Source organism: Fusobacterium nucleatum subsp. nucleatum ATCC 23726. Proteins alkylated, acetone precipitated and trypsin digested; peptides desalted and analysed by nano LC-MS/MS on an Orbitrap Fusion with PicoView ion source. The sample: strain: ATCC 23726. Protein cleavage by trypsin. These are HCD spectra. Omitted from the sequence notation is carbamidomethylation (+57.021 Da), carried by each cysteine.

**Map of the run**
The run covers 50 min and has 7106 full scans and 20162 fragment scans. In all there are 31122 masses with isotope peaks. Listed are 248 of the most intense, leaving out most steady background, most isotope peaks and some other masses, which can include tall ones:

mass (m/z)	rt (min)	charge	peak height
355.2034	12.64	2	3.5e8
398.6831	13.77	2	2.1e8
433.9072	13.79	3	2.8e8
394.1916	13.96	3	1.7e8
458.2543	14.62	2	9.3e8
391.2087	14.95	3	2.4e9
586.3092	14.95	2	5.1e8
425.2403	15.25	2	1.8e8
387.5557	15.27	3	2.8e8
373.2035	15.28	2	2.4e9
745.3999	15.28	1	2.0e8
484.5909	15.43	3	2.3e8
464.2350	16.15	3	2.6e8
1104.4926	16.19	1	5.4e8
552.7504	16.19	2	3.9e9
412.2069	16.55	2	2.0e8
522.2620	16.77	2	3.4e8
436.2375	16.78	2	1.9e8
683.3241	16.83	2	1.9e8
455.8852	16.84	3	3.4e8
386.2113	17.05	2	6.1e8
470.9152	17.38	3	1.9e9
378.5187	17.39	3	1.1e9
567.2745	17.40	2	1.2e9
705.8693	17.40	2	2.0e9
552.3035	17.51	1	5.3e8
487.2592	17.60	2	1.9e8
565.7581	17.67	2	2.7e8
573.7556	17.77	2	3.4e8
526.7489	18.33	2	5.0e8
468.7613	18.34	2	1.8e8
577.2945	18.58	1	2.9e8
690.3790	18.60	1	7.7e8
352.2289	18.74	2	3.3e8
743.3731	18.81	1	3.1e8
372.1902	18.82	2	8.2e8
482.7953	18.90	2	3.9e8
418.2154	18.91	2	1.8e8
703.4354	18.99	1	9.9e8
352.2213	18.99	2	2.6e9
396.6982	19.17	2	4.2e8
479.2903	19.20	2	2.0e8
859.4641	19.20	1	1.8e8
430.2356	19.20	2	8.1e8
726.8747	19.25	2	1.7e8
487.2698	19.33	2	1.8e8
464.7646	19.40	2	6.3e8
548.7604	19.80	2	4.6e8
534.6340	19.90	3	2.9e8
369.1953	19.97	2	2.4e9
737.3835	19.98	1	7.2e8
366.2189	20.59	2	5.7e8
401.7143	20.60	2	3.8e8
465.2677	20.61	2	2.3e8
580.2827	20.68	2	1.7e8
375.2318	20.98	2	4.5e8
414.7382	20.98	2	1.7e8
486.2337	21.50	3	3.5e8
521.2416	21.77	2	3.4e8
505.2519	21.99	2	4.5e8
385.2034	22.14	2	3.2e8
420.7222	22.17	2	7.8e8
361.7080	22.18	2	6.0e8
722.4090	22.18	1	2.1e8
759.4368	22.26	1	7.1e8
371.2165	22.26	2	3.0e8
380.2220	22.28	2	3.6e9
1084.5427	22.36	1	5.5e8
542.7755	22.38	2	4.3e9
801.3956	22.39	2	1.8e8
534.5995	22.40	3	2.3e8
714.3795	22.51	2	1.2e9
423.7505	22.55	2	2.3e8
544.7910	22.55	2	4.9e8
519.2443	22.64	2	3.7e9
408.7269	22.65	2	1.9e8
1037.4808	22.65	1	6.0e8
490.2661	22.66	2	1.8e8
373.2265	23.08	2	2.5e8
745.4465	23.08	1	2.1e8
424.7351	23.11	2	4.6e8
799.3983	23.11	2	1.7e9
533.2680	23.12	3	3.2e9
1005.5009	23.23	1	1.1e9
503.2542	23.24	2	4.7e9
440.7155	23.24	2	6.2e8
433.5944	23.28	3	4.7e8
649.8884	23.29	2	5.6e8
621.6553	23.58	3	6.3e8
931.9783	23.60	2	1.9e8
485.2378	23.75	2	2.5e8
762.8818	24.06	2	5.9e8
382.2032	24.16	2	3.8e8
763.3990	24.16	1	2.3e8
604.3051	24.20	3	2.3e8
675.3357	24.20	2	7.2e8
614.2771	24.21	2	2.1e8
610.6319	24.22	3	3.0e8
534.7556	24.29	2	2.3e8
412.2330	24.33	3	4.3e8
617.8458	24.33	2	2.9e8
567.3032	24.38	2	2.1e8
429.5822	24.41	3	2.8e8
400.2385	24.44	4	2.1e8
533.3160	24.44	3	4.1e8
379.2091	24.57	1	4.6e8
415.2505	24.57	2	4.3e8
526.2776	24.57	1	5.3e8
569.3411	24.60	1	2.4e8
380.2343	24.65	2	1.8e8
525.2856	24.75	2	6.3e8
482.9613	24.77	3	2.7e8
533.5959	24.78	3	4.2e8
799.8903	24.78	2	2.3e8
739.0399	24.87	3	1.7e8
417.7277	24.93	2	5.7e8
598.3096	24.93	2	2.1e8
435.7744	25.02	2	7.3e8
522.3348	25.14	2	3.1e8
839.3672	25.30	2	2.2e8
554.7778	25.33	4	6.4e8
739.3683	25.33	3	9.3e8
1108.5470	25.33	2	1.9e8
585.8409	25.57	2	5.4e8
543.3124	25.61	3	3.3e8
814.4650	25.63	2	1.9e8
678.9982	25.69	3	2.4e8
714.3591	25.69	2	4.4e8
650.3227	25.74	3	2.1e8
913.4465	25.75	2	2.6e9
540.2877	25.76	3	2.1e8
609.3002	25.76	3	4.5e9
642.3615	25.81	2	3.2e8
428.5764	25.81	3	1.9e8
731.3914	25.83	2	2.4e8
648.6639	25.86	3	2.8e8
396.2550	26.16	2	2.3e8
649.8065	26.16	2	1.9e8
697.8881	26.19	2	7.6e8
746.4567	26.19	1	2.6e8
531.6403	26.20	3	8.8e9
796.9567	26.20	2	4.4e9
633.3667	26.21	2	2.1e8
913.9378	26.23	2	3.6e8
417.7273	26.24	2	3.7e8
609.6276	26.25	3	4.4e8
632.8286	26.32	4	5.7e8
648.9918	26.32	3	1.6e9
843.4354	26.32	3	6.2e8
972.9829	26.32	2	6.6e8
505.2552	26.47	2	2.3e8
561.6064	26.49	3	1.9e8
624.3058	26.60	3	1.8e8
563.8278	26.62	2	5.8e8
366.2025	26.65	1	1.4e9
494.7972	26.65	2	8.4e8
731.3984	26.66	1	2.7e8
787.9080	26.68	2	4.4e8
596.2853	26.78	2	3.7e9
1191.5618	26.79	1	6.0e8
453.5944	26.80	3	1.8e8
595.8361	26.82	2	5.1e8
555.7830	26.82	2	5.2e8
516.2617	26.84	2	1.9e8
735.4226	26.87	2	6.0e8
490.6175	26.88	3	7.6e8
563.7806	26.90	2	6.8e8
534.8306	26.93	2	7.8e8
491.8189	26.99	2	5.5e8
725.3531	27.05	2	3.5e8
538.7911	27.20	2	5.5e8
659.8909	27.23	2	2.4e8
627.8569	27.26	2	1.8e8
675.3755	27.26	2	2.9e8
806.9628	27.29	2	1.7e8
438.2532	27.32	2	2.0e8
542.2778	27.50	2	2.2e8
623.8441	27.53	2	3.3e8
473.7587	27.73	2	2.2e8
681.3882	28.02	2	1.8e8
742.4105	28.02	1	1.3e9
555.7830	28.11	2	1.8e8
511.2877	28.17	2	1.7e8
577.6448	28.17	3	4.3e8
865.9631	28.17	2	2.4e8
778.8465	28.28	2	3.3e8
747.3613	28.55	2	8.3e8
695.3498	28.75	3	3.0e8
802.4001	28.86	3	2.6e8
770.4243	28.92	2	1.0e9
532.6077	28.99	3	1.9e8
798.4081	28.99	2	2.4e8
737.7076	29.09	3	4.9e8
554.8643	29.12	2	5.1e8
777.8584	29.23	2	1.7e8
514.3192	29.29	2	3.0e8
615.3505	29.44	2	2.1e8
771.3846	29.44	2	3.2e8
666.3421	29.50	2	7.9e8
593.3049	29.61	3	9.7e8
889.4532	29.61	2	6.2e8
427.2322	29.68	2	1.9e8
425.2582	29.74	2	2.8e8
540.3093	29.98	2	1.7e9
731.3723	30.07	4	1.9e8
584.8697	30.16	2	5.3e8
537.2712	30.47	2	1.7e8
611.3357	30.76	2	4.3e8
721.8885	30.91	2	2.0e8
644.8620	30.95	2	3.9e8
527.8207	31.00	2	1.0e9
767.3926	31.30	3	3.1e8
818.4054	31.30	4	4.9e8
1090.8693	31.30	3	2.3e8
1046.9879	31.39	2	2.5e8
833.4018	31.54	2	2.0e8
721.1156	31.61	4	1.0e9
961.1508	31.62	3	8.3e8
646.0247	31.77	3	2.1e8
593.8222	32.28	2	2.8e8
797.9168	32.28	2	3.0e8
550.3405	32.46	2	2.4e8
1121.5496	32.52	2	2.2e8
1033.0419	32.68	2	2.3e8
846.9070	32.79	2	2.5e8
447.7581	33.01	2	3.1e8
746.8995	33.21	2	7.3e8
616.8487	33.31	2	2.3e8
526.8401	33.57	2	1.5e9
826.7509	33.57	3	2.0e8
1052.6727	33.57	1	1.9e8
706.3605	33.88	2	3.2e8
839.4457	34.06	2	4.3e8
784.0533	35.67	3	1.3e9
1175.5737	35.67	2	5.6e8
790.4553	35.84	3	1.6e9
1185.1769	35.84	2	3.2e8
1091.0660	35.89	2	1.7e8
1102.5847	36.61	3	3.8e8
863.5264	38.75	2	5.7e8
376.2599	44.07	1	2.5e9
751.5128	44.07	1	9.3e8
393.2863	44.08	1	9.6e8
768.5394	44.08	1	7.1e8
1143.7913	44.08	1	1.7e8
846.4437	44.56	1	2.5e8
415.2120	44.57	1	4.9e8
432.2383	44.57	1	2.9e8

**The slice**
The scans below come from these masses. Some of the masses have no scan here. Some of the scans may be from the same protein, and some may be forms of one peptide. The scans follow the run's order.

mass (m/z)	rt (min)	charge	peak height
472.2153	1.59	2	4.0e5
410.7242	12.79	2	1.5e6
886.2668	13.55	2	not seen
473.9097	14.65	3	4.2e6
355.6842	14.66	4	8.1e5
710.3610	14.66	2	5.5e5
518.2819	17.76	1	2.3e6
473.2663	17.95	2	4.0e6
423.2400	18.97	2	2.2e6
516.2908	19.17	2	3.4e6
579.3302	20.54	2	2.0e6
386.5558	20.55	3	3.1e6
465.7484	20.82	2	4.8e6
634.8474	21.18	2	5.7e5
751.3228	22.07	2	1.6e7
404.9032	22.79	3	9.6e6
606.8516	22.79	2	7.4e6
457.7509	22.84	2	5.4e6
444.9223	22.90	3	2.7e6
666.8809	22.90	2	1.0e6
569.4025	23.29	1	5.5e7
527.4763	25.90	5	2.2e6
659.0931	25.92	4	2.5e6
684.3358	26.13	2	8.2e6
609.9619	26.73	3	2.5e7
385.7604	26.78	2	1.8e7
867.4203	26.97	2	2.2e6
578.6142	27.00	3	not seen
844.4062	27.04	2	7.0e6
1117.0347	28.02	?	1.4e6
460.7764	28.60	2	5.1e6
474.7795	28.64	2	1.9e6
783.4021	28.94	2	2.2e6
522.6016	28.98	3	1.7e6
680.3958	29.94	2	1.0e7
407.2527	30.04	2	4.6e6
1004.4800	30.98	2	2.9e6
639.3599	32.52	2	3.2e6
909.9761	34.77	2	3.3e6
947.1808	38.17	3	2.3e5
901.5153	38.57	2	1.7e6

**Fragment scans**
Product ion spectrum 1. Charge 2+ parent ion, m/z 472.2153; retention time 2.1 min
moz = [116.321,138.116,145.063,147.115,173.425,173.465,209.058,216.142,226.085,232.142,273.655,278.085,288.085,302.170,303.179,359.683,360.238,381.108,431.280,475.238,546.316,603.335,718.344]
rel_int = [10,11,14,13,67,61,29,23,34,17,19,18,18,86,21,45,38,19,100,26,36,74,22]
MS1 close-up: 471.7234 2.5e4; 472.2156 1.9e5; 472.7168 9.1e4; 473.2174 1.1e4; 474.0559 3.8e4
Fragment matches: no assignments
Proposed peptide: no reliable match

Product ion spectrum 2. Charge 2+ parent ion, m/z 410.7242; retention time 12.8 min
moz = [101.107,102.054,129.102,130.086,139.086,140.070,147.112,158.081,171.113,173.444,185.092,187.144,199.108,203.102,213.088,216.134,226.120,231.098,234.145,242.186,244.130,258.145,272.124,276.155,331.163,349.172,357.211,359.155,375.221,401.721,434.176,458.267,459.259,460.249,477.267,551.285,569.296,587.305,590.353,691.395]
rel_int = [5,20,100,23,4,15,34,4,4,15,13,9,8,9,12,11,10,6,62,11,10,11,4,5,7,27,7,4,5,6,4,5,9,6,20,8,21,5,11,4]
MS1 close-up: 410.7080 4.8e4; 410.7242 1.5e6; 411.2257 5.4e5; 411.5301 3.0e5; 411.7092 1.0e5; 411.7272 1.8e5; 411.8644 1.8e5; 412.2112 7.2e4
Fragment matches: 147.11 (y1+ +K) | 234.15 (y2+ +S) | 349.17 (y3+ +D) | 477.27 (y4+ +K) | 590.35 (y5+ +L) | 691.40 (y6+ +T) | 231.10 (b2+ +ET) | 587.31 (b5+ +LKD) | 129.10 (y1-H2O+) | 130.09 (y1-NH3+) | 216.13 (y2-H2O+) | 331.16 (y3-H2O+) | 459.26 (y4-H2O+) | 213.09 (b2-H2O+) | 569.30 (b5-H2O+) | 102.05 (a1+) | 203.10 (a2+) | 401.72 (prec-H2O++) | 242.19 (internal LK) | 244.13 (internal KD) | 357.21 (internal LKD) | 101.11 (imm(K))
Proposed peptide: ETLKDSK - 99%
Source protein: Lon protease (lon, Q8RHK0)

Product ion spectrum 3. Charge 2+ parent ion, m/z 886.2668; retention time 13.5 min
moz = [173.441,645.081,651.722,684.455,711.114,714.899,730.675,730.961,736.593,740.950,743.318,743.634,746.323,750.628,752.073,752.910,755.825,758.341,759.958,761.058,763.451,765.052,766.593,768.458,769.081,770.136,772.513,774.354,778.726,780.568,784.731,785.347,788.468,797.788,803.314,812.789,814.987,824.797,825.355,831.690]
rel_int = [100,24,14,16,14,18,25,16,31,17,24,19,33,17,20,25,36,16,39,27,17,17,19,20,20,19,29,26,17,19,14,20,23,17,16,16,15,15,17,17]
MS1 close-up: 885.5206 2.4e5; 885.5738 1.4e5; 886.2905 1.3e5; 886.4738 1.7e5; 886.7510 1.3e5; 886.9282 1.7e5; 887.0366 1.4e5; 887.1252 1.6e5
Fragment matches: no assignments
Proposed peptide: no peptide assigned

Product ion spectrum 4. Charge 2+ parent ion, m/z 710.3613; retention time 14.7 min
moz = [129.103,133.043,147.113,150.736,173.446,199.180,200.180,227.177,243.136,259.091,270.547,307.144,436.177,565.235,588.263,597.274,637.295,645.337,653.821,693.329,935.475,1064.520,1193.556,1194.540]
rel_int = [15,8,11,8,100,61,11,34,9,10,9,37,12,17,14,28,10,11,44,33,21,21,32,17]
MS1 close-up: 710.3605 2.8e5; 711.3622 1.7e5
Fragment matches: 147.11 (y1+ +K) | 307.14 (y2+ +C) | 565.24 (y4+ +EE) | 693.33 (y5+ +K) | 935.48 (y7+ +NK) | 1064.52 (y8+ +E) | 1193.56 (y9+ +E) | 597.27 (y9++) | 653.82 (y10++ +L) | 227.18 (b2+ +IL) | 129.10 (y1-H2O+) | 588.26 (y9-H2O++) | 199.18 (a2+) | 243.14 (internal LE) | 133.04 (imm(C(cam)))
Proposed peptide: ILEENKKEECK - 99%
Source protein: Putative UDP-3-O-[3-hydroxymyristoyl] glucosamine N-acyltransferase (lpxD2, D5RFG9)

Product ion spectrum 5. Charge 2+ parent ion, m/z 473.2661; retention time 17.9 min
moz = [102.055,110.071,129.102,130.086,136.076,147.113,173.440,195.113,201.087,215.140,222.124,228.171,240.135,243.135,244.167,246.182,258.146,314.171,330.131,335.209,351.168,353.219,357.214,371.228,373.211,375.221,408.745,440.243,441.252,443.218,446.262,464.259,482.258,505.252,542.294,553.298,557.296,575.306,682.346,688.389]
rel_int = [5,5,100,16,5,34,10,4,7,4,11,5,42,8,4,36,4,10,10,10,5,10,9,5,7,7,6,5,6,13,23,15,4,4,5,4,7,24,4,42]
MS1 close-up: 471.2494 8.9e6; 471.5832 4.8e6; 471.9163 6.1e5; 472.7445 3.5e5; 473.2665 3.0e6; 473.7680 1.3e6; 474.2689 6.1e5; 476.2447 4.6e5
Fragment matches: 147.11 (y1+ +K) | 246.18 (y2+ +V) | 375.22 (y3+ +E) | 446.26 (y4+ +A) | 575.31 (y5+ +E) | 688.39 (y6+ +L) | 408.75 (y7++ +K) | 258.15 (b2+ +EK) | 371.23 (b3+ +L) | 129.10 (y1-H2O+) | 130.09 (y1-NH3+) | 228.17 (y2-H2O+) | 357.21 (y3-H2O+) | 557.30 (y5-H2O+) | 240.14 (b2-H2O+) | 353.22 (b3-H2O+) | 482.26 (b4-H2O+) | 553.30 (b5-H2O+) | 682.35 (b6-H2O+) | 102.06 (a1+) | 464.26 (prec-H2O++) | 201.09 (internal EA) | 215.14 (internal LE-CO) | 243.14 (internal LE) | 314.17 (internal LEA) | 330.13 (internal EAE) | 443.22 (internal LEAE)
Proposed peptide: EKLEAEVK - 99%
Source protein: Lon protease (lon, Q8RHK0)

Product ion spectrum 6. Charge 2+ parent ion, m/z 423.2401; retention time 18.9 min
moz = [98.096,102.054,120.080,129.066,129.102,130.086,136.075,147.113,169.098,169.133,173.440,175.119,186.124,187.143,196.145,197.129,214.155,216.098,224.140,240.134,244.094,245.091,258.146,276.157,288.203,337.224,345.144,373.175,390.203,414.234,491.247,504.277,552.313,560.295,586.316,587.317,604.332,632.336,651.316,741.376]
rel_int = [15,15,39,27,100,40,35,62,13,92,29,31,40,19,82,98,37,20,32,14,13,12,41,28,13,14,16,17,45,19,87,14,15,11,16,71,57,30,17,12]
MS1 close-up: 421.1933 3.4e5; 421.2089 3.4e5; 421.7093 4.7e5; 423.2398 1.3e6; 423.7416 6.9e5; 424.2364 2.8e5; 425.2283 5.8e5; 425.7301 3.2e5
Fragment matches: 147.11 (y1+ +K) | 276.16 (y2+ +E) | 390.20 (y3+ +N) | 491.25 (y4+ +T) | 604.33 (y5+ +L) | 129.10 (y1-H2O+) | 130.09 (y1-NH3+) | 258.15 (y2-H2O+) | 373.18 (y3-NH3+) | 586.32 (y5-H2O+) | 224.14 (b2-H2O+) | 337.22 (b3-H2O+) | 552.31 (b5-H2O+) | 214.16 (a2+) | 414.23 (prec-H2O++) | 345.14 (internal TNE) | 102.05 (imm(E))
Proposed peptide: QILTNEK - 99%
Source protein: Putative UDP-3-O-[3-hydroxymyristoyl] glucosamine N-acyltransferase (lpxD2, D5RFG9)

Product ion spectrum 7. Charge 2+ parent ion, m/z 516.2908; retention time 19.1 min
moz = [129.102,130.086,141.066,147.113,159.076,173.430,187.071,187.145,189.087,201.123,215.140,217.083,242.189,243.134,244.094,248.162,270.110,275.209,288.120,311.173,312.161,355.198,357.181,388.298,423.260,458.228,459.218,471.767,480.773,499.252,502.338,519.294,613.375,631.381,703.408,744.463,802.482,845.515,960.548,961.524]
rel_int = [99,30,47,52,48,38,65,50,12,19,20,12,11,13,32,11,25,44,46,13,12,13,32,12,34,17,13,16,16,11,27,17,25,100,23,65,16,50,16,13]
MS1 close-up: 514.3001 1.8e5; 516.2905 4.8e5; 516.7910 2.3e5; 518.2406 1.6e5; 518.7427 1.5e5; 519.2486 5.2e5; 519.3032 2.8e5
Fragment matches: 147.11 (y1+ +K) | 275.21 (y2+ +K) | 388.30 (y3+ +I) | 502.34 (y4+ +N) | 631.38 (y5+ +E) | 744.46 (y6+ +L) | 845.52 (y7+ +T) | 423.26 (y7++) | 960.55 (y8+ +D) | 480.77 (y8++) | 187.07 (b2+ +AD) | 288.12 (b3+ +T) | 129.10 (y1-H2O+) | 130.09 (y1-NH3+) | 613.38 (y5-H2O+) | 471.77 (y8-H2O++) | 270.11 (b3-H2O+) | 159.08 (a2+) | 187.15 (internal TL-CO) | 189.09 (internal DT-CO) | 215.14 (internal TL) | 217.08 (internal DT) | 242.19 (internal IK) | 243.13 (internal LE) | 244.09 (internal EN) | 357.18 (internal LEN) | 458.23 (internal TLEN)
Proposed peptide: ADTLENIKK - 99%
Source protein: Putative UDP-3-O-[3-hydroxymyristoyl] glucosamine N-acyltransferase (lpxD2, D5RFG9)

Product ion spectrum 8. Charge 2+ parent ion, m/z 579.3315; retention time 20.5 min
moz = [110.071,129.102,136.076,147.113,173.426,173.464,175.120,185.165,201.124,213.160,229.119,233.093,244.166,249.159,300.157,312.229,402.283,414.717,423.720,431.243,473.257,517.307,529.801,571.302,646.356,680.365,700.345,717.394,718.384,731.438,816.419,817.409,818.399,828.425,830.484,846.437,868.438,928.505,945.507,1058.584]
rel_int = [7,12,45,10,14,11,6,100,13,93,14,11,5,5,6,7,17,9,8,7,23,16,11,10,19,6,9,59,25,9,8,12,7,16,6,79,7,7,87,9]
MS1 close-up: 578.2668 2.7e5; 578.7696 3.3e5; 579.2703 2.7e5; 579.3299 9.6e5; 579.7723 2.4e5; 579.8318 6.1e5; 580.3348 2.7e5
Fragment matches: 147.11 (y1+ +K) | 402.28 (y3+ +RV) | 517.31 (y4+ +D) | 646.36 (y5+ +E) | 717.39 (y6+ +A) | 846.44 (y7+ +E) | 423.72 (y7++) | 945.51 (y8+ +V) | 473.26 (y8++) | 1058.58 (y9+ +L) | 529.80 (y9++) | 213.16 (b2+ +VL) | 312.23 (b3+ +V) | 129.10 (y1-H2O+) | 828.43 (y7-H2O+) | 414.72 (y7-H2O++) | 185.17 (a2+) | 201.12 (internal VE-CO) | 229.12 (internal VE) | 300.16 (internal VEA)
Proposed peptide: VLVEAEDRVK - 99%
Source protein: Lon protease (lon, Q8RHK0)

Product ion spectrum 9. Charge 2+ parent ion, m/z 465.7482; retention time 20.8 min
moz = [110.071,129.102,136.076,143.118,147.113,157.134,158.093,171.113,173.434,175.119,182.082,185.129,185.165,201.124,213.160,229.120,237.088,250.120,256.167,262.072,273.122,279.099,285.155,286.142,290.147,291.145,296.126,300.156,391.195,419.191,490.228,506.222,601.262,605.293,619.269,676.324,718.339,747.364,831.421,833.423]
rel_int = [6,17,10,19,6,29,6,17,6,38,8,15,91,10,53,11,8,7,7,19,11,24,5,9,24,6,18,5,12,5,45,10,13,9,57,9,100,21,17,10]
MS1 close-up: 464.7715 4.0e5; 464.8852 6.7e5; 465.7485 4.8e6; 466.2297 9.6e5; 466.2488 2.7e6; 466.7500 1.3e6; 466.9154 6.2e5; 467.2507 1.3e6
Compared with scan 8, this peptide measures about 227.17 Da lighter. Shared peaks include scan 8's b2+. Shifted by that mass: that scan's y3+ to 175.12 (y1+ here), y4+ to 290.15 (y2+ here), y5+ to 419.19 (y3+ here), y6+ to 490.23 (y4+ here), y7+ to 619.27 (y5+ here).
Fragment matches: 175.12 (y1+ +R) | 290.15 (y2+ +D) | 419.19 (y3+ +E) | 490.23 (y4+ +A) | 619.27 (y5+ +E) | 718.34 (y6+ +V) | 831.42 (y7+ +L) | 213.16 (b2+ +VL) | 158.09 (y1-NH3+) | 273.12 (y2-NH3+) | 601.26 (y5-H2O+) | 185.17 (a2+) | 201.12 (internal VE-CO) | 229.12 (internal VE) | 300.16 (internal VEA)
Proposed peptide: VLVEAEDR - 99%
Source protein: Lon protease (lon, Q8RHK0)

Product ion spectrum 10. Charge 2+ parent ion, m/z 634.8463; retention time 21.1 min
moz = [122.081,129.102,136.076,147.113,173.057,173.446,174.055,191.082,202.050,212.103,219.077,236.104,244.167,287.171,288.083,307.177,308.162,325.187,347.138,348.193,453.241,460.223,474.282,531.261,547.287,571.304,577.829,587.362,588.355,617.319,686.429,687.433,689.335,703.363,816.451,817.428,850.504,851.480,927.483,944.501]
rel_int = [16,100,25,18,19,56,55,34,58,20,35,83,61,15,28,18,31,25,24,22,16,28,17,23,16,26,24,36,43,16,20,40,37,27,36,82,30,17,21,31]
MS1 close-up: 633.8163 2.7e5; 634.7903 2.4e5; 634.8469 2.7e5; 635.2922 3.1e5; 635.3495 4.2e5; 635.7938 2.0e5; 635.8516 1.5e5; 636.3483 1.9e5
Fragment matches: 147.11 (y1+ +K) | 244.17 (y2+ +P) | 703.36 (y6+) | 816.45 (y7+ +L) | 944.50 (y8+ +Q) | 577.83 (y10++ +PL) | 212.10 (b2+ +NP) | 325.19 (b3+ +L) | 453.24 (b4+ +Q) | 129.10 (y1-H2O+) | 571.30 (y5-NH3+) | 927.48 (y8-NH3+) | 307.18 (b3-H2O+) | 308.16 (b3-NH3+)
Proposed peptide: NPLQLDSKEPK - 50%; alternatively NPLQIDSKEPK - 50%
Source protein: Pyruvate synthase (nifJ, D5RD18)
Looks chimeric with: DGDEYVLNGRK [z=2] - 173.06 (b2+) | 288.08 (b3+) | 474.28 (y4+) | 587.36 (y5+) | 686.43 (y6+)

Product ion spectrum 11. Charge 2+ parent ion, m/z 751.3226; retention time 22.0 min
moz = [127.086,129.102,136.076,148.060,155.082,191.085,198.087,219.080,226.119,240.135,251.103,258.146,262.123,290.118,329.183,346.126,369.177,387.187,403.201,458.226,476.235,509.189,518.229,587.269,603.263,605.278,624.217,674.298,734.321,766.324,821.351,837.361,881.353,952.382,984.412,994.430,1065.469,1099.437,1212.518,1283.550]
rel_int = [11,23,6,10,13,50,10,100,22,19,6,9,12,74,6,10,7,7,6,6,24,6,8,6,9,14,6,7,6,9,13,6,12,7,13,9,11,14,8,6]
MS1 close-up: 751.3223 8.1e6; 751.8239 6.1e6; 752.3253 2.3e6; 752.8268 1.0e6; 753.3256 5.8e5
Fragment matches: 148.06 (y1+ +E) | 476.24 (y4+ +KEA) | 605.28 (y5+ +E) | 734.32 (y6+ +E) | 821.35 (y7+ +S) | 984.41 (y8+ +Y) | 1099.44 (y9+ +D) | 1212.52 (y10+ +L) | 219.08 (b2+ +M[+15.9949]A) | 290.12 (b3+ +A) | 403.20 (b4+ +L) | 518.23 (b5+ +D) | 1283.55 (b11+) | 458.23 (y4-H2O+) | 587.27 (y5-H2O+) | 155.08 (b2-CH4SO+) | 226.12 (b3-CH4SO+) | 191.09 (a2+) | 262.12 (a3+) | 240.14 (internal EK-H2O) | 251.10 (internal YS) | 258.15 (internal EK) | 329.18 (internal KEA) | 346.13 (internal SEE) | 369.18 (internal EEK-H2O) | 387.19 (internal EEK) | 509.19 (internal YSEE) | 136.08 (imm(Y))
Proposed peptide: M[+15.9949]AALDYSEEKEAE - 99%
Source protein: Pyruvate synthase (nifJ, D5RD18)

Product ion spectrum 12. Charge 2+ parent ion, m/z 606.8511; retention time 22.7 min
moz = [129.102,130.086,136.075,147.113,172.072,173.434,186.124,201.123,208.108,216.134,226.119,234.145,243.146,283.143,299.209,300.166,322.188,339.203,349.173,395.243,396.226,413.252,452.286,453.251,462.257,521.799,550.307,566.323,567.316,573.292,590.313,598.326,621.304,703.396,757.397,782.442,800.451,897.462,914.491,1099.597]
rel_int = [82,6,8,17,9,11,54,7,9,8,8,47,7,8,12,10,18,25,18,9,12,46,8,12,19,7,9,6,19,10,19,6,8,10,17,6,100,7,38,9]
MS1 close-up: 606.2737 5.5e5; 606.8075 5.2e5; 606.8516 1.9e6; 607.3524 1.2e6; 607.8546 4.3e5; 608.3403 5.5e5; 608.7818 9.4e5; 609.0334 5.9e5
Fragment matches: 147.11 (y1+ +K) | 234.15 (y2+ +S) | 349.17 (y3+ +D) | 462.26 (y4+ +I) | 590.31 (y5+ +Q) | 703.40 (y6+ +L) | 800.45 (y7+ +P) | 914.49 (y8+ +N) | 521.80 (y9++ +K) | 1099.60 (y10+ +G) | 550.31 (y10++) | 299.21 (b3+ +IGK) | 413.25 (b4+ +N) | 129.10 (y1-H2O+) | 130.09 (y1-NH3+) | 216.13 (y2-H2O+) | 573.29 (y5-NH3+) | 782.44 (y7-H2O+) | 897.46 (y8-NH3+) | 395.24 (b4-H2O+) | 396.23 (b4-NH3+) | 598.33 (prec-NH3++) | 186.12 (internal GK) | 243.15 (internal KN) | 300.17 (internal GKN) | 339.20 (internal PLQ) | 452.29 (internal PLQI) | 567.32 (internal PLQID)
Proposed peptide: IGKNPLQIDSK - 99%
Source protein: Pyruvate synthase (nifJ, D5RD18)

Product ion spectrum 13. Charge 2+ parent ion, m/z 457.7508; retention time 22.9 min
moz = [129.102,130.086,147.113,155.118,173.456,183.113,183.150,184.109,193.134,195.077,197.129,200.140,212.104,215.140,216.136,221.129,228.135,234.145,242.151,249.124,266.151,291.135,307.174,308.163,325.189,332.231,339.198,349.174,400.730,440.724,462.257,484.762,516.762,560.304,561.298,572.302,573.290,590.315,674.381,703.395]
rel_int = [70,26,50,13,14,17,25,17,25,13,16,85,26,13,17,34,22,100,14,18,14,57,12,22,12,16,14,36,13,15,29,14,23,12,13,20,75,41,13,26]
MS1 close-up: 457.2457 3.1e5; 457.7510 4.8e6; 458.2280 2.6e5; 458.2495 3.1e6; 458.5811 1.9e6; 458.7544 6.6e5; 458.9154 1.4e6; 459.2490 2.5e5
Fragment matches: 147.11 (y1+ +K) | 234.15 (y2+ +S) | 349.17 (y3+ +D) | 462.26 (y4+ +L) | 590.32 (y5+ +Q) | 703.40 (y6+ +L) | 400.73 (y7++ +P) | 212.10 (b2+ +NP) | 325.19 (b3+ +L) | 129.10 (y1-H2O+) | 130.09 (y1-NH3+) | 216.14 (y2-H2O+) | 572.30 (y5-H2O+) | 573.29 (y5-NH3+) | 195.08 (b2-NH3+) | 307.17 (b3-H2O+) | 308.16 (b3-NH3+) | 184.11 (a2+) | 242.15 (internal LQ)
Proposed peptide: NPLQLDSK - 50%; alternatively NPLQIDSK - 50%
Source protein: Pyruvate synthase (nifJ, D5RD18)

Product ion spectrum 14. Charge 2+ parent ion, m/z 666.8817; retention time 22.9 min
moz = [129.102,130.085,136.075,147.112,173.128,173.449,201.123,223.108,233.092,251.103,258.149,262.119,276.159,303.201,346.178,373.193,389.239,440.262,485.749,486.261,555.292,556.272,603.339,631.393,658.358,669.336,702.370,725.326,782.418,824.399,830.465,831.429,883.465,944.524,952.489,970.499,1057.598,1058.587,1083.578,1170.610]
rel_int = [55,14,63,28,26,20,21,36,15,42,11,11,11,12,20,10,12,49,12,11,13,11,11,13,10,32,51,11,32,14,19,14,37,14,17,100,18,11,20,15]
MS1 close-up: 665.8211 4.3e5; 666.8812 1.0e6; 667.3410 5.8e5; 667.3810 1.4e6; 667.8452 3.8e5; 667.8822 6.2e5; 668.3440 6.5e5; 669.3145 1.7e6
Fragment matches: 147.11 (y1+ +K) | 276.16 (y2+ +E) | 389.24 (y3+ +L) | 702.37 (y6+ +PTD) | 830.47 (y7+ +K) | 631.39 (b5+) | 944.52 (b8+ +PTD) | 1057.60 (b9+ +L) | 129.10 (y1-H2O+) | 130.09 (y1-NH3+) | 258.15 (y2-H2O+) | 373.19 (b3-NH3+) | 486.26 (b4-NH3+) | 658.36 (prec-NH3++)
Proposed peptide: KFNLKPTDLEK - 99%
Source protein: Lon protease (lon, Q8RHK0)

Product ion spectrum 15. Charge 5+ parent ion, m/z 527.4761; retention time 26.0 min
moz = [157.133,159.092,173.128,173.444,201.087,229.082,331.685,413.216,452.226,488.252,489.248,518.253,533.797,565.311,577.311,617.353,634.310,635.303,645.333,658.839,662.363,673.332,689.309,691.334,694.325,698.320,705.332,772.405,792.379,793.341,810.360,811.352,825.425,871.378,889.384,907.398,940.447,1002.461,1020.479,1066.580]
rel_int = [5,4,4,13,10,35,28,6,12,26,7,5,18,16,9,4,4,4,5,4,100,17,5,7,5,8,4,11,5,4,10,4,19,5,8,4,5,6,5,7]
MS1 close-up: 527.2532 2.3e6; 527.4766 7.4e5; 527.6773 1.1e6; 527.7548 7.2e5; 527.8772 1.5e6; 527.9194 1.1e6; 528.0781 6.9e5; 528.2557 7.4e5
Fragment matches: 1066.58 (y9+) | 533.80 (y9++) | 577.31 (y10++ +S) | 658.84 (y11++ +Y) | 201.09 (b2+ +EA) | 907.40 (b9+) | 1020.48 (b10+ +I) | 889.38 (b9-H2O+) | 1002.46 (b10-H2O+)
Proposed peptide: EAEAHQGPSIIIAYSPCINHGIKK - 90%
Source protein: Pyruvate synthase (nifJ, D5RD18)

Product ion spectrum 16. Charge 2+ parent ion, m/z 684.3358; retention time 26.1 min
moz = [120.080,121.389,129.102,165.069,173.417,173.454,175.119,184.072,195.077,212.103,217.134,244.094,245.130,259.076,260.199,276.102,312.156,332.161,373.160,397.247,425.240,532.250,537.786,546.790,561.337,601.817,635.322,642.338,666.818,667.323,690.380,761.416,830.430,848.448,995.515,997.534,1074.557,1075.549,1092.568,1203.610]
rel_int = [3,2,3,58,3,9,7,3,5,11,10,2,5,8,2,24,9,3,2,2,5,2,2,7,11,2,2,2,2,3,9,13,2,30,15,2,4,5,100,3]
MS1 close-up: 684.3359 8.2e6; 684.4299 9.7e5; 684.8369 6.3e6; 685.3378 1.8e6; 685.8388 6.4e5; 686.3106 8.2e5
Fragment matches: 175.12 (y1+ +R) | 561.34 (y5+) | 690.38 (y6+ +E) | 761.42 (y7+ +A) | 848.45 (y8+ +S) | 995.52 (y9+ +F) | 1092.57 (y10+ +P) | 546.79 (y10++) | 276.10 (b2+ +M[+15.9949]Q) | 1074.56 (y10-H2O+) | 1075.55 (y10-NH3+) | 537.79 (y10-H2O++) | 1203.61 (y11-NH3+) | 601.82 (y11-H2O++) | 212.10 (b2-CH4SO+) | 259.08 (b2-NH3+) | 217.13 (internal PF-CO) | 245.13 (internal PF) | 332.16 (internal PFS) | 120.08 (imm(F))
Proposed peptide: M[+15.9949]QPFSAESSVIR - 99%
Source protein: Lon protease (lon, Q8RHK0)

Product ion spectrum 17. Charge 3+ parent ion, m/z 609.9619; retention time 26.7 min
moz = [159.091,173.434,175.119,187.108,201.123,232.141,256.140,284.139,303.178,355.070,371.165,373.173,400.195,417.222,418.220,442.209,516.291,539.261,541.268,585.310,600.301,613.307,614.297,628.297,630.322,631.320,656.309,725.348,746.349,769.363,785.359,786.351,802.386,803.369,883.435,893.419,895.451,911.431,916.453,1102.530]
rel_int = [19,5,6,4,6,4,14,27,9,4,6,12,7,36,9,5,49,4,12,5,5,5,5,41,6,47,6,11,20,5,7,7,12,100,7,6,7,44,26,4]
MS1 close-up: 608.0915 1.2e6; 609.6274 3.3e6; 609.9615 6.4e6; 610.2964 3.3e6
Fragment matches: no assignments
Proposed peptide: none found
Several fragments fit a peptide of similar m/z: KEDPASPWLGDNVNAGR [z=3] - 175.12 (y1+) | 232.14 (y2+) | 303.18 (y3+) | 373.17 (b3+) | 417.22 (y4+) | 516.29 (y5+) | 628.30 (b6+) | 725.35 (b7+) | 911.43 (b8+)

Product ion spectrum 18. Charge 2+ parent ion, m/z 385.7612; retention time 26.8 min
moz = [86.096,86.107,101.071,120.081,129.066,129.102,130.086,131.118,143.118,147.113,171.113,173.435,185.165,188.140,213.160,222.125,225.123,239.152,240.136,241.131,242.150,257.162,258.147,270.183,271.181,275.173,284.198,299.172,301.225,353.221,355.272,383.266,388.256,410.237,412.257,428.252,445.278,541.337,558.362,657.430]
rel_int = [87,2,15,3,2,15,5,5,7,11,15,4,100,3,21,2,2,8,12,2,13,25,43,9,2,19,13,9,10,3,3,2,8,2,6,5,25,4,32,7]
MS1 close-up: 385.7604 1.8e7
Fragment matches: 147.11 (y1+ +K) | 275.17 (y2+ +Q) | 388.26 (y3+ +L) | 445.28 (y4+ +G) | 558.36 (y5+ +L) | 657.43 (y6+ +V) | 213.16 (b2+ +LV) | 383.27 (b4+ +LG) | 129.10 (y1-H2O+) | 130.09 (y1-NH3+) | 257.16 (y2-H2O+) | 258.15 (y2-NH3+) | 428.25 (y4-NH3+) | 541.34 (y5-NH3+) | 185.17 (a2+) | 355.27 (a4+) | 143.12 (internal LG-CO) | 171.11 (internal LG) | 242.15 (internal LQ) | 270.18 (internal VLG) | 284.20 (internal LGL) | 299.17 (internal GLQ) | 412.26 (internal LGLQ) | 86.10 (imm(L/I)) | 101.07 (imm(Q))
Proposed peptide: LVLGLQK - 99%
Source protein: Lon protease (lon, Q8RHK0)

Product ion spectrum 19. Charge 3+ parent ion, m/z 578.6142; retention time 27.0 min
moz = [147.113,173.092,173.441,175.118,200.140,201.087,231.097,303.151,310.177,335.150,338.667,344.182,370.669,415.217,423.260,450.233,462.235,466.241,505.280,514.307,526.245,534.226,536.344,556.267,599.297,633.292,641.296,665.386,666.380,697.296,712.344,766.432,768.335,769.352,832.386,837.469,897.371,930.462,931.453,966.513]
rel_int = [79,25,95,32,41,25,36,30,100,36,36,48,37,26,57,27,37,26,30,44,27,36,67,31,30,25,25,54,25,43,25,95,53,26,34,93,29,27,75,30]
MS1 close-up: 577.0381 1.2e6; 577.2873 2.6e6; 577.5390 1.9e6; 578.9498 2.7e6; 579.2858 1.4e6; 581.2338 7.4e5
Fragment matches: 147.11 (y1+ +K) | 310.18 (y2+ +Y) | 423.26 (y3+ +L) | 536.34 (y4+ +L) | 665.39 (y5+ +E) | 766.43 (y6+ +T) | 837.47 (y7+ +A) | 966.51 (y8+ +E) | 534.23 (b4+) | 697.30 (b5+ +Y) | 768.34 (b6+ +A) | 897.37 (b7+ +E) | 633.29 (b5-CH4SO+) | 173.09 (internal AT) | 201.09 (internal AE) | 231.10 (internal TE) | 344.18 (internal TEL) | 415.22 (internal ATEL)
Proposed peptide: M[+15.9949]EKEYAEATELLYK - 99%
Source protein: Cys/Met metabolism PLP-dependent enzyme (HMPREF0397_2021, D5RFN6)

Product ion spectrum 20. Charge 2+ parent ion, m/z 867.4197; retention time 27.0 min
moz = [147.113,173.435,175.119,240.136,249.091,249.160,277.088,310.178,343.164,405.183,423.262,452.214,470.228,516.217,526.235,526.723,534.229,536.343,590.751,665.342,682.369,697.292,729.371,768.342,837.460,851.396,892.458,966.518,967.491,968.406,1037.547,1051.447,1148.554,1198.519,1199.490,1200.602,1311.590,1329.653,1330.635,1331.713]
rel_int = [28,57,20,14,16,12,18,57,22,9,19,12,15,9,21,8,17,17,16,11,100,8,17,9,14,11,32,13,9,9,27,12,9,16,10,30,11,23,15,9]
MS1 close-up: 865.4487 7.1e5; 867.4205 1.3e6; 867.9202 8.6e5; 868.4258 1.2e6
The same neutral mass as scan 19, at another charge and at about the same time. Recurring here: that scan's b4+, b5+, y1+, y2+, y3+, y4+, y7+ and y8+.
Fragment matches: 147.11 (y1+ +K) | 310.18 (y2+ +Y) | 423.26 (y3+ +L) | 536.34 (y4+ +L) | 837.46 (y7+ +ATE) | 966.52 (y8+ +E) | 1037.55 (y9+ +A) | 1200.60 (y10+ +Y) | 1329.65 (y11+ +E) | 665.34 (y11++) | 729.37 (y12++ +K) | 277.09 (b2+ +M[+15.9949]E) | 405.18 (b3+ +K) | 534.23 (b4+ +E) | 697.29 (b5+ +Y) | 968.41 (b8+ +AEA) | 1311.59 (b11+ +TEL) | 470.23 (b4-CH4SO+) | 516.22 (b4-H2O+) | 1051.45 (b9-H2O+) | 526.72 (b9-NH3++) | 590.75 (b10-H2O++) | 249.09 (a2+)
Proposed peptide: M[+15.9949]EKEYAEATELLYK - 99%
Source protein: Cys/Met metabolism PLP-dependent enzyme (HMPREF0397_2021, D5RFN6)

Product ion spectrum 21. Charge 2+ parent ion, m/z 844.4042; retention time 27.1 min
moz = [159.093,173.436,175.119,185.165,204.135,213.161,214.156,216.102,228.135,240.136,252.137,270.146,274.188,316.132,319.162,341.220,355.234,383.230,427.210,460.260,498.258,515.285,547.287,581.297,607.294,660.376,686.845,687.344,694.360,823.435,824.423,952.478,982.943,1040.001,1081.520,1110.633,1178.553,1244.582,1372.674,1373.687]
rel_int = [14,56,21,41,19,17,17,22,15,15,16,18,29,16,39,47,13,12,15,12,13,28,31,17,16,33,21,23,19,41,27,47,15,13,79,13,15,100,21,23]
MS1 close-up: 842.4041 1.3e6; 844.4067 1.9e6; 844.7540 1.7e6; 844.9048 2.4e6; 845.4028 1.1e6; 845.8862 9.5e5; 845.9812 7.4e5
Fragment matches: 175.12 (y1+ +R) | 274.19 (y2+ +V) | 460.26 (y4+ +GE) | 547.29 (y5+ +S) | 660.38 (y6+ +L) | 823.44 (y7+ +Y) | 952.48 (y8+ +E) | 1081.52 (y9+ +E) | 1244.58 (y10+ +Y) | 1372.67 (y11+ +K) | 686.85 (y11++) | 316.13 (b2+ +WE) | 607.29 (b4+ +KY) | 159.09 (imm(W)) | 687.34 (y11++ isotope) | 1373.69 (y11+ isotope)
Proposed peptide: WEKYEEYLSGEVR - 99%
Source protein: Pyruvate synthase (nifJ, D5RD18)

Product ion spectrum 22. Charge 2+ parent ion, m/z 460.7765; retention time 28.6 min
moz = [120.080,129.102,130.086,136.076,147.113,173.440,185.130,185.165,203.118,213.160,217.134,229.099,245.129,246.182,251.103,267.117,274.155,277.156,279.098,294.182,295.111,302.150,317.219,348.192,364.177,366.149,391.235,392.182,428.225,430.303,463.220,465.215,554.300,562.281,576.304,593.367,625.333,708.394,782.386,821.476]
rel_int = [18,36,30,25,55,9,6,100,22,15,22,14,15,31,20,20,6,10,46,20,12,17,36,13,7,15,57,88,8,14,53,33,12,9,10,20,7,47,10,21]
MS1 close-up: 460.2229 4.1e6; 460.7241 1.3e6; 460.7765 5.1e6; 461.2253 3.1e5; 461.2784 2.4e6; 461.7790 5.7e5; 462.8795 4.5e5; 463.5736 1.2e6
Fragment matches: 147.11 (y1+ +K) | 246.18 (y2+ +V) | 317.22 (y3+ +A) | 430.30 (y4+ +L) | 593.37 (y5+ +Y) | 708.39 (y6+ +D) | 821.48 (y7+ +L) | 213.16 (b2+ +VL) | 129.10 (y1-H2O+) | 130.09 (y1-NH3+) | 185.17 (a2+) | 348.19 (internal YLA) | 392.18 (internal LDY) | 463.22 (internal DYLA) | 136.08 (imm(Y))
Proposed peptide: VLDYLAVK - 95%
Source protein: Lon protease (lon, Q8RHK0)

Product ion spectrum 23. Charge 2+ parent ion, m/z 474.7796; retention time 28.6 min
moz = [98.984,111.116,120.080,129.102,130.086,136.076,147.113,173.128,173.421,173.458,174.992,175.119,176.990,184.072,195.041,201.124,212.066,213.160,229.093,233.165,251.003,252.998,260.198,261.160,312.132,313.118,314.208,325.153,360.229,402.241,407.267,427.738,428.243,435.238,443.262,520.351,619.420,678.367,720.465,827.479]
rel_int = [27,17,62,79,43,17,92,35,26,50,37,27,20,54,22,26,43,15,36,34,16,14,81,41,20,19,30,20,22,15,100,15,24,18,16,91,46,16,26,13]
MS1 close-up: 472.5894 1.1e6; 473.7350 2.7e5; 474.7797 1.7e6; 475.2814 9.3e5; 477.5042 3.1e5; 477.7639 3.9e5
Fragment matches: 147.11 (y1+ +K) | 260.20 (y2+ +L) | 407.27 (y3+ +F) | 520.35 (y4+ +I) | 619.42 (y5+ +V) | 720.47 (y6+ +T) | 229.09 (b2+ +NN) | 129.10 (y1-H2O+) | 130.09 (y1-NH3+) | 212.07 (b2-NH3+) | 312.13 (b3-H2O+) | 313.12 (b3-NH3+) | 173.13 (internal TV-CO) | 201.12 (internal TV) | 213.16 (internal VI) | 233.17 (internal IF-CO) | 261.16 (internal IF) | 314.21 (internal TVI) | 360.23 (internal VIF) | 120.08 (imm(F))
Proposed peptide: NNTVIFLK - 99%
Source protein: Putative UDP-3-O-[3-hydroxymyristoyl] glucosamine N-acyltransferase (lpxD2, D5RFG9)

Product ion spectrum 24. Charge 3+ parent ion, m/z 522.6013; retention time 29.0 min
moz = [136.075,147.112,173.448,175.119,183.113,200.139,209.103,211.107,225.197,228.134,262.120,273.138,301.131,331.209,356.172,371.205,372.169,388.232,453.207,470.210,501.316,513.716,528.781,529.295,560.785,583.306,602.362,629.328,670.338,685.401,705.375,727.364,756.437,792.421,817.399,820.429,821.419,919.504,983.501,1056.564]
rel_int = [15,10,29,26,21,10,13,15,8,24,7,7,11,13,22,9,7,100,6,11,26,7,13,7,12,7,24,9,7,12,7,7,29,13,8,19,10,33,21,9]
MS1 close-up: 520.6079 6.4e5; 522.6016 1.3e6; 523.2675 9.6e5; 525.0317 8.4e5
Fragment matches: 175.12 (y1+ +R) | 331.21 (y3+ +GV) | 388.23 (y4+ +G) | 501.32 (y5+ +L) | 602.36 (y6+ +T) | 820.43 (y8+ +AM[+15.9949]) | 983.50 (y9+ +Y) | 560.79 (y10++ +H) | 228.13 (b2+ +LN) | 583.31 (b5+ +FAH) | 817.40 (b7+ +YA) | 371.21 (y4-NH3+) | 685.40 (y7-CH4SO+) | 756.44 (y8-CH4SO+) | 919.50 (y9-CH4SO+) | 1056.56 (y10-CH4SO+) | 528.78 (y10-CH4SO++) | 211.11 (b2-NH3+) | 200.14 (a2+) | 209.10 (internal AH) | 262.12 (internal NF) | 273.14 (internal HY-CO) | 301.13 (internal HY) | 356.17 (internal FAH) | 372.17 (internal AHY) | 136.08 (imm(Y))
Proposed peptide: LNFAHYAM[+15.9949]TLGGVR - 99%
Source protein: Cys/Met metabolism PLP-dependent enzyme (HMPREF0397_2021, D5RFN6)

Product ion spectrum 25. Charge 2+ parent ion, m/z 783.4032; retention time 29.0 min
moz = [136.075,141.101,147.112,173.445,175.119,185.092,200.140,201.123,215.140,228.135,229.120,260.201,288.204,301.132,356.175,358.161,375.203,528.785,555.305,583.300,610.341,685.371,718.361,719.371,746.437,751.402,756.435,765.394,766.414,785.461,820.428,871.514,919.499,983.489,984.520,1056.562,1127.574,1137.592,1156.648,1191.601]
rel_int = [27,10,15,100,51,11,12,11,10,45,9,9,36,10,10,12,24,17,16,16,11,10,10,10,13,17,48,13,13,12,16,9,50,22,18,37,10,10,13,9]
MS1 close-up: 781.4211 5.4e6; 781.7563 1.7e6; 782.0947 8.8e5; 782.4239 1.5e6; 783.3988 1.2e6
The same neutral mass as scan 24, at another charge and at about the same time. Shared peaks include that scan's b2+, b5+, y1+, y8+ and y9+.
Fragment matches: 175.12 (y1+ +R) | 820.43 (y8+) | 983.49 (y9+ +Y) | 1191.60 (y11+ +AH) | 228.14 (b2+ +LN) | 375.20 (b3+ +F) | 583.30 (b5+ +AH) | 756.44 (y8-CH4SO+) | 919.50 (y9-CH4SO+) | 1056.56 (y10-CH4SO+) | 200.14 (a2+) | 555.31 (a5+) | 751.40 (prec-CH4SO++) | 136.08 (imm(Y))
Proposed peptide: LNFAHYAM[+15.9949]TLGGVR - 90%
Source protein: Cys/Met metabolism PLP-dependent enzyme (HMPREF0397_2021, D5RFN6)

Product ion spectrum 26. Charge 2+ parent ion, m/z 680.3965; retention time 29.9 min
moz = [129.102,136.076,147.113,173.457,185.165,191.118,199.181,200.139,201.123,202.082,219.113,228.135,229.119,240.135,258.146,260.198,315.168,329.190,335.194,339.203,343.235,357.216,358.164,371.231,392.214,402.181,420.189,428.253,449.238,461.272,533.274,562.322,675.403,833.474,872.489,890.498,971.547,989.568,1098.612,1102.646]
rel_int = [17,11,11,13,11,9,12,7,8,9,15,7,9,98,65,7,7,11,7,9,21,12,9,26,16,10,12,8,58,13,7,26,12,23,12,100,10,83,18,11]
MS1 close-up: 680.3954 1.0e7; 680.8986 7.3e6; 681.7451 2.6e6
Fragment matches: 147.11 (y1+ +K) | 335.19 (y3+ +ST) | 392.21 (y4+ +G) | 449.24 (y5+ +G) | 562.32 (y6+ +I) | 675.40 (y7+ +L) | 833.47 (y9+ +GT) | 890.50 (y10+ +G) | 989.57 (y11+ +V) | 1102.65 (y12+ +I) | 258.15 (b3+ +GSL) | 371.23 (b4+ +I) | 129.10 (y1-H2O+) | 872.49 (y10-H2O+) | 971.55 (y11-H2O+) | 240.14 (b3-H2O+) | 343.24 (a4+) | 201.12 (internal SL) | 202.08 (internal GGS) | 228.14 (internal IGG) | 315.17 (internal VGGT)
Proposed peptide: GSLIVGGTLIGGSTK - 99%
Source protein: Putative UDP-3-O-[3-hydroxymyristoyl] glucosamine N-acyltransferase (lpxD2, D5RFG9)

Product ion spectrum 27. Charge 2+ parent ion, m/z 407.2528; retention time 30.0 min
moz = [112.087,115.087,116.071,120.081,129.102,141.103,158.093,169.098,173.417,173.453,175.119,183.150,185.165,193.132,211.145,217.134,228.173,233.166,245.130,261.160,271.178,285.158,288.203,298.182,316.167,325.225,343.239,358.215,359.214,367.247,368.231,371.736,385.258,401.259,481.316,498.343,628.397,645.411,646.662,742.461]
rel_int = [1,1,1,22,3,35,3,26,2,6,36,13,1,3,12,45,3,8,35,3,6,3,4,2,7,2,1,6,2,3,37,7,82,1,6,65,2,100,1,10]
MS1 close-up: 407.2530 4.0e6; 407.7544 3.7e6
Fragment matches: 175.12 (y1+ +R) | 288.20 (y2+ +I) | 385.26 (y3+ +P) | 498.34 (y4+ +L) | 645.41 (y5+ +F) | 742.46 (y6+ +P) | 371.74 (y6++) | 169.10 (b2+ +AP) | 316.17 (b3+ +F) | 158.09 (y1-NH3+) | 271.18 (y2-NH3+) | 367.25 (y3-H2O+) | 368.23 (y3-NH3+) | 481.32 (y4-NH3+) | 141.10 (a2+) | 183.15 (internal LP-CO) | 211.15 (internal LP) | 217.13 (internal PF-CO) | 233.17 (internal FL-CO) | 245.13 (internal PF) | 261.16 (internal FL) | 358.22 (internal PFL) | 112.09 (imm(R-NH3)) | 120.08 (imm(F))
Proposed peptide: APFLPIR - 99%
Source protein: Lon protease (lon, Q8RHK0)

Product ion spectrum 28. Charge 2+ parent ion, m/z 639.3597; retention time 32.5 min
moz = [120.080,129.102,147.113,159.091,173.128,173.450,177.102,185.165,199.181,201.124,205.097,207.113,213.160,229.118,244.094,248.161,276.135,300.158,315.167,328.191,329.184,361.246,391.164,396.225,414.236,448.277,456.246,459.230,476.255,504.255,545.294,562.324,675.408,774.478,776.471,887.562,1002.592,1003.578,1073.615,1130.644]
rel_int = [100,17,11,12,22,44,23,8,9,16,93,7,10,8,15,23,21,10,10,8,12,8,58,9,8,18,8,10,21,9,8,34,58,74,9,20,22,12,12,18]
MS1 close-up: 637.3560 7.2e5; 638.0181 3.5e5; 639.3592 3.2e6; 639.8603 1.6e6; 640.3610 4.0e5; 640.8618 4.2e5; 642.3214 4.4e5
Fragment matches: 147.11 (y1+ +K) | 248.16 (y2+ +T) | 361.25 (y3+ +L) | 448.28 (y4+ +S) | 562.32 (y5+ +N) | 675.41 (y6+ +I) | 774.48 (y7+ +V) | 887.56 (y8+ +I) | 1002.59 (y9+ +D) | 1073.62 (y10+ +A) | 1130.64 (y11+ +G) | 205.10 (b2+ +FG) | 276.14 (b3+ +A) | 391.16 (b4+ +D) | 504.26 (b5+ +I) | 129.10 (y1-H2O+) | 545.29 (y5-NH3+) | 177.10 (a2+) | 476.26 (a5+) | 173.13 (internal SL-CO) | 185.17 (internal IV-CO) | 201.12 (internal SL) | 213.16 (internal IV) | 229.12 (internal DI) | 244.09 (internal GAD) | 300.16 (internal ADI) | 315.17 (internal INS) | 414.24 (internal VINS) | 120.08 (imm(F))
Proposed peptide: FGADIVINSLTK - 99%
Source protein: Cys/Met metabolism PLP-dependent enzyme (HMPREF0397_2021, D5RFN6)

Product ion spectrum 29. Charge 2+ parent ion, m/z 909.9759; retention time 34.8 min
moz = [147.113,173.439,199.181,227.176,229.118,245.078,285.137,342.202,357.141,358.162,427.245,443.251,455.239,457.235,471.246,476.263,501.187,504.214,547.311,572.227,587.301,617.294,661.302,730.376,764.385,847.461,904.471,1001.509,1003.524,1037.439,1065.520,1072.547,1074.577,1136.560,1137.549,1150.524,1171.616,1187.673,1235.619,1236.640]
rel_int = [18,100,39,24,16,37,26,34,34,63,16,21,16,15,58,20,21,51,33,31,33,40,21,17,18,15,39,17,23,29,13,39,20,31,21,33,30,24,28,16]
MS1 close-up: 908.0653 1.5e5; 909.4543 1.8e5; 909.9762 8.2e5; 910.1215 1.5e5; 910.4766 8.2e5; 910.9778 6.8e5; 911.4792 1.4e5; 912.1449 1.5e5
Fragment matches: 147.11 (y1+ +K) | 547.31 (y5+) | 1065.52 (y9+) | 1136.56 (y10+ +A) | 1235.62 (y11+ +V) | 227.18 (b2+ +IL) | 342.20 (b3+ +D) | 471.25 (b4+ +E) | 1072.55 (y10-CH4SO+) | 1171.62 (y11-CH4SO+) | 730.38 (y13-H2O++) | 199.18 (a2+) | 443.25 (a4+) | 358.16 (internal LDE)
Proposed peptide: ILDEIVAEM[+15.9949]EIASLEK - 99%
Source protein: Lon protease (lon, Q8RHK0)

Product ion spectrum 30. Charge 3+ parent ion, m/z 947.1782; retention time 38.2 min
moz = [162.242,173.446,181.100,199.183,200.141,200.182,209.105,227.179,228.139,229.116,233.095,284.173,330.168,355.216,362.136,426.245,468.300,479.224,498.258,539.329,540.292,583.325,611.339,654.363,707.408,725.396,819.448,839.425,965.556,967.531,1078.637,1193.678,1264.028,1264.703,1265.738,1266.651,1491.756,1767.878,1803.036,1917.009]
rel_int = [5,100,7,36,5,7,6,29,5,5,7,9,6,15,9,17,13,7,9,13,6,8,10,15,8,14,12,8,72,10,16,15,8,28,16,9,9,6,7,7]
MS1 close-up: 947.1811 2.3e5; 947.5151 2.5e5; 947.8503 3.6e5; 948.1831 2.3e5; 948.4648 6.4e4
Fragment matches: 284.17 (y2+ +HK) | 355.22 (y3+ +A) | 468.30 (y4+ +I) | 583.33 (y5+ +D) | 654.36 (y6+ +A) | 965.56 (y9+ +PTL) | 1078.64 (y10+ +I) | 1193.68 (y11+ +D) | 1264.70 (y12+ +A) | 1803.04 (y17+) | 1917.01 (y18+ +N) | 227.18 (b2+ +LI) | 426.25 (y8-NH3++) | 199.18 (a2+) | 200.14 (internal LN-CO) | 209.11 (internal AH) | 228.14 (internal LN) | 498.26 (internal PTLAD)
Proposed peptide: LIYSEVFANPTLNIADIPTLADIAHK - 90%
Source protein: Cys/Met metabolism PLP-dependent enzyme (HMPREF0397_2021, D5RFN6)

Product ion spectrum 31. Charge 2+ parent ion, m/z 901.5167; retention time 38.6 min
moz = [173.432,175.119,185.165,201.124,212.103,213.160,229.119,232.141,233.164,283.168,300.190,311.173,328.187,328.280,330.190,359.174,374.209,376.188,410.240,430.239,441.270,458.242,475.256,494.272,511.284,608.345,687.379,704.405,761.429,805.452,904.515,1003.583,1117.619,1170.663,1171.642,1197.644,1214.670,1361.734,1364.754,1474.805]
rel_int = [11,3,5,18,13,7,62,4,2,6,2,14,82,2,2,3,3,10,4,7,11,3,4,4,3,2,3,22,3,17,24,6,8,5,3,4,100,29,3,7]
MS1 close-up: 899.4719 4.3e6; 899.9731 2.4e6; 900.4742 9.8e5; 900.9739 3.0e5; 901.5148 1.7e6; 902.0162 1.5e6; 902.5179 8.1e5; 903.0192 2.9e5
Fragment matches: 175.12 (y1+ +R) | 232.14 (y2+ +G) | 494.27 (y4+ +YV) | 704.41 (y6+ +PI) | 805.45 (y7+ +T) | 904.52 (y8+ +V) | 1003.58 (y9+ +V) | 1117.62 (y10+ +N) | 1214.67 (y11+ +P) | 1361.73 (y12+ +F) | 1474.81 (y13+ +I) | 229.12 (b2+ +DL) | 328.19 (b3+ +V) | 441.27 (b4+ +I) | 687.38 (y6-NH3+) | 1197.64 (y11-NH3+) | 201.12 (a2+) | 300.19 (a3+) | 185.17 (internal LV-CO) | 212.10 (internal PN) | 213.16 (internal LV) | 410.24 (internal PNVV) | 475.26 (internal TPIY) | 511.28 (internal PNVVT)
Proposed peptide: DLVIFPNVVTPIYVGR - 99%
Source protein: Lon protease (lon, Q8RHK0)

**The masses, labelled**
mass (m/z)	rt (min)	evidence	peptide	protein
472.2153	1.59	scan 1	unlabelled	-
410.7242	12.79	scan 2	ETLKDSK	lon
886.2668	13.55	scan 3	unlabelled	-
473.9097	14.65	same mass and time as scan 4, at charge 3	ILEENKKEECK	lpxD2
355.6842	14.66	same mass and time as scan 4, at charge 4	ILEENKKEECK	lpxD2
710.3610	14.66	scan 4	ILEENKKEECK	lpxD2
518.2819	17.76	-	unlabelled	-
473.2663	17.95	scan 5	EKLEAEVK	lon
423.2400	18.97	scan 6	QILTNEK	lpxD2
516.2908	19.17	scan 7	ADTLENIKK	lpxD2
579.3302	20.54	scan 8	VLVEAEDRVK	lon
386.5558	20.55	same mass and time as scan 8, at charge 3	VLVEAEDRVK	lon
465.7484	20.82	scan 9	VLVEAEDR	lon
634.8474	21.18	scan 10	NPLQLDSKEPK (I or L uncertain)	nifJ
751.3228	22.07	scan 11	M[+15.9949]AALDYSEEKEAE	nifJ
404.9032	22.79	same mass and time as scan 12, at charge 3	IGKNPLQIDSK	nifJ
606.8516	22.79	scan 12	IGKNPLQIDSK	nifJ
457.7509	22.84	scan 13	NPLQLDSK (I or L uncertain)	nifJ
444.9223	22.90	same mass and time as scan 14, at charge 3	KFNLKPTDLEK	lon
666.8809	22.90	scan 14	KFNLKPTDLEK	lon
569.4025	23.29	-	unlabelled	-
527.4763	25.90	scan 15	EAEAHQGPSIIIAYSPCINHGIKK	nifJ
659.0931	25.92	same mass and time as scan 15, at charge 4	EAEAHQGPSIIIAYSPCINHGIKK	nifJ
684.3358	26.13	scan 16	M[+15.9949]QPFSAESSVIR	lon
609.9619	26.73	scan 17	unlabelled	-
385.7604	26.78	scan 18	LVLGLQK	lon
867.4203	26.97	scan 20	M[+15.9949]EKEYAEATELLYK	Cys/Met metabolism PLP-dependent enzyme (D5RFN6)
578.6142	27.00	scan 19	M[+15.9949]EKEYAEATELLYK	Cys/Met metabolism PLP-dependent enzyme (D5RFN6)
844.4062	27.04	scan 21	WEKYEEYLSGEVR	nifJ
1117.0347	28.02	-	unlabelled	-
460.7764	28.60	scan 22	VLDYLAVK	lon
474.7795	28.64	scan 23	NNTVIFLK	lpxD2
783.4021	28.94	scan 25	LNFAHYAM[+15.9949]TLGGVR	Cys/Met metabolism PLP-dependent enzyme (D5RFN6)
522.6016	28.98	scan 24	LNFAHYAM[+15.9949]TLGGVR	Cys/Met metabolism PLP-dependent enzyme (D5RFN6)
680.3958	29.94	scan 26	GSLIVGGTLIGGSTK	lpxD2
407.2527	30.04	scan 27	APFLPIR	lon
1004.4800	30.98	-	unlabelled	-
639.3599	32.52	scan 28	FGADIVINSLTK	Cys/Met metabolism PLP-dependent enzyme (D5RFN6)
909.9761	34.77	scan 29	ILDEIVAEM[+15.9949]EIASLEK	lon
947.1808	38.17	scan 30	LIYSEVFANPTLNIADIPTLADIAHK	Cys/Met metabolism PLP-dependent enzyme (D5RFN6)
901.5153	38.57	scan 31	DLVIFPNVVTPIYVGR	lon

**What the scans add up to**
- Scans 2, 5, 8, 9, 14, 16, 18, 22, 27, 29 and 31: 11 peptides of Lon protease (lon, Q8RHK0). These scans cover residues 4-26, 43-49, 84-93, 113-119, 190-205, 262-269, 274-285, 327-334 and 560-570 of its 768 residues.
- Scans 4, 6, 7, 23 and 26: 5 peptides of Putative UDP-3-O-[3-hydroxymyristoyl] glucosamine N-acyltransferase (lpxD2, D5RFG9). These scans cover residues 34-41, 93-103, 235-249 and 288-303 of its 317 residues.
- Scans 10, 11, 12, 13, 15 and 21: 6 peptides of Pyruvate synthase (nifJ, D5RD18). These scans cover residues 1064-1087, 1117-1143 and 1176-1188 of its 1188 residues.
- Scans 19, 20, 24, 25, 28 and 30: 4 peptides of Cys/Met metabolism PLP-dependent enzyme (HMPREF0397_2021, D5RFN6). These scans cover residues 1-14, 149-174, 196-207 and 329-342 of its 396 residues.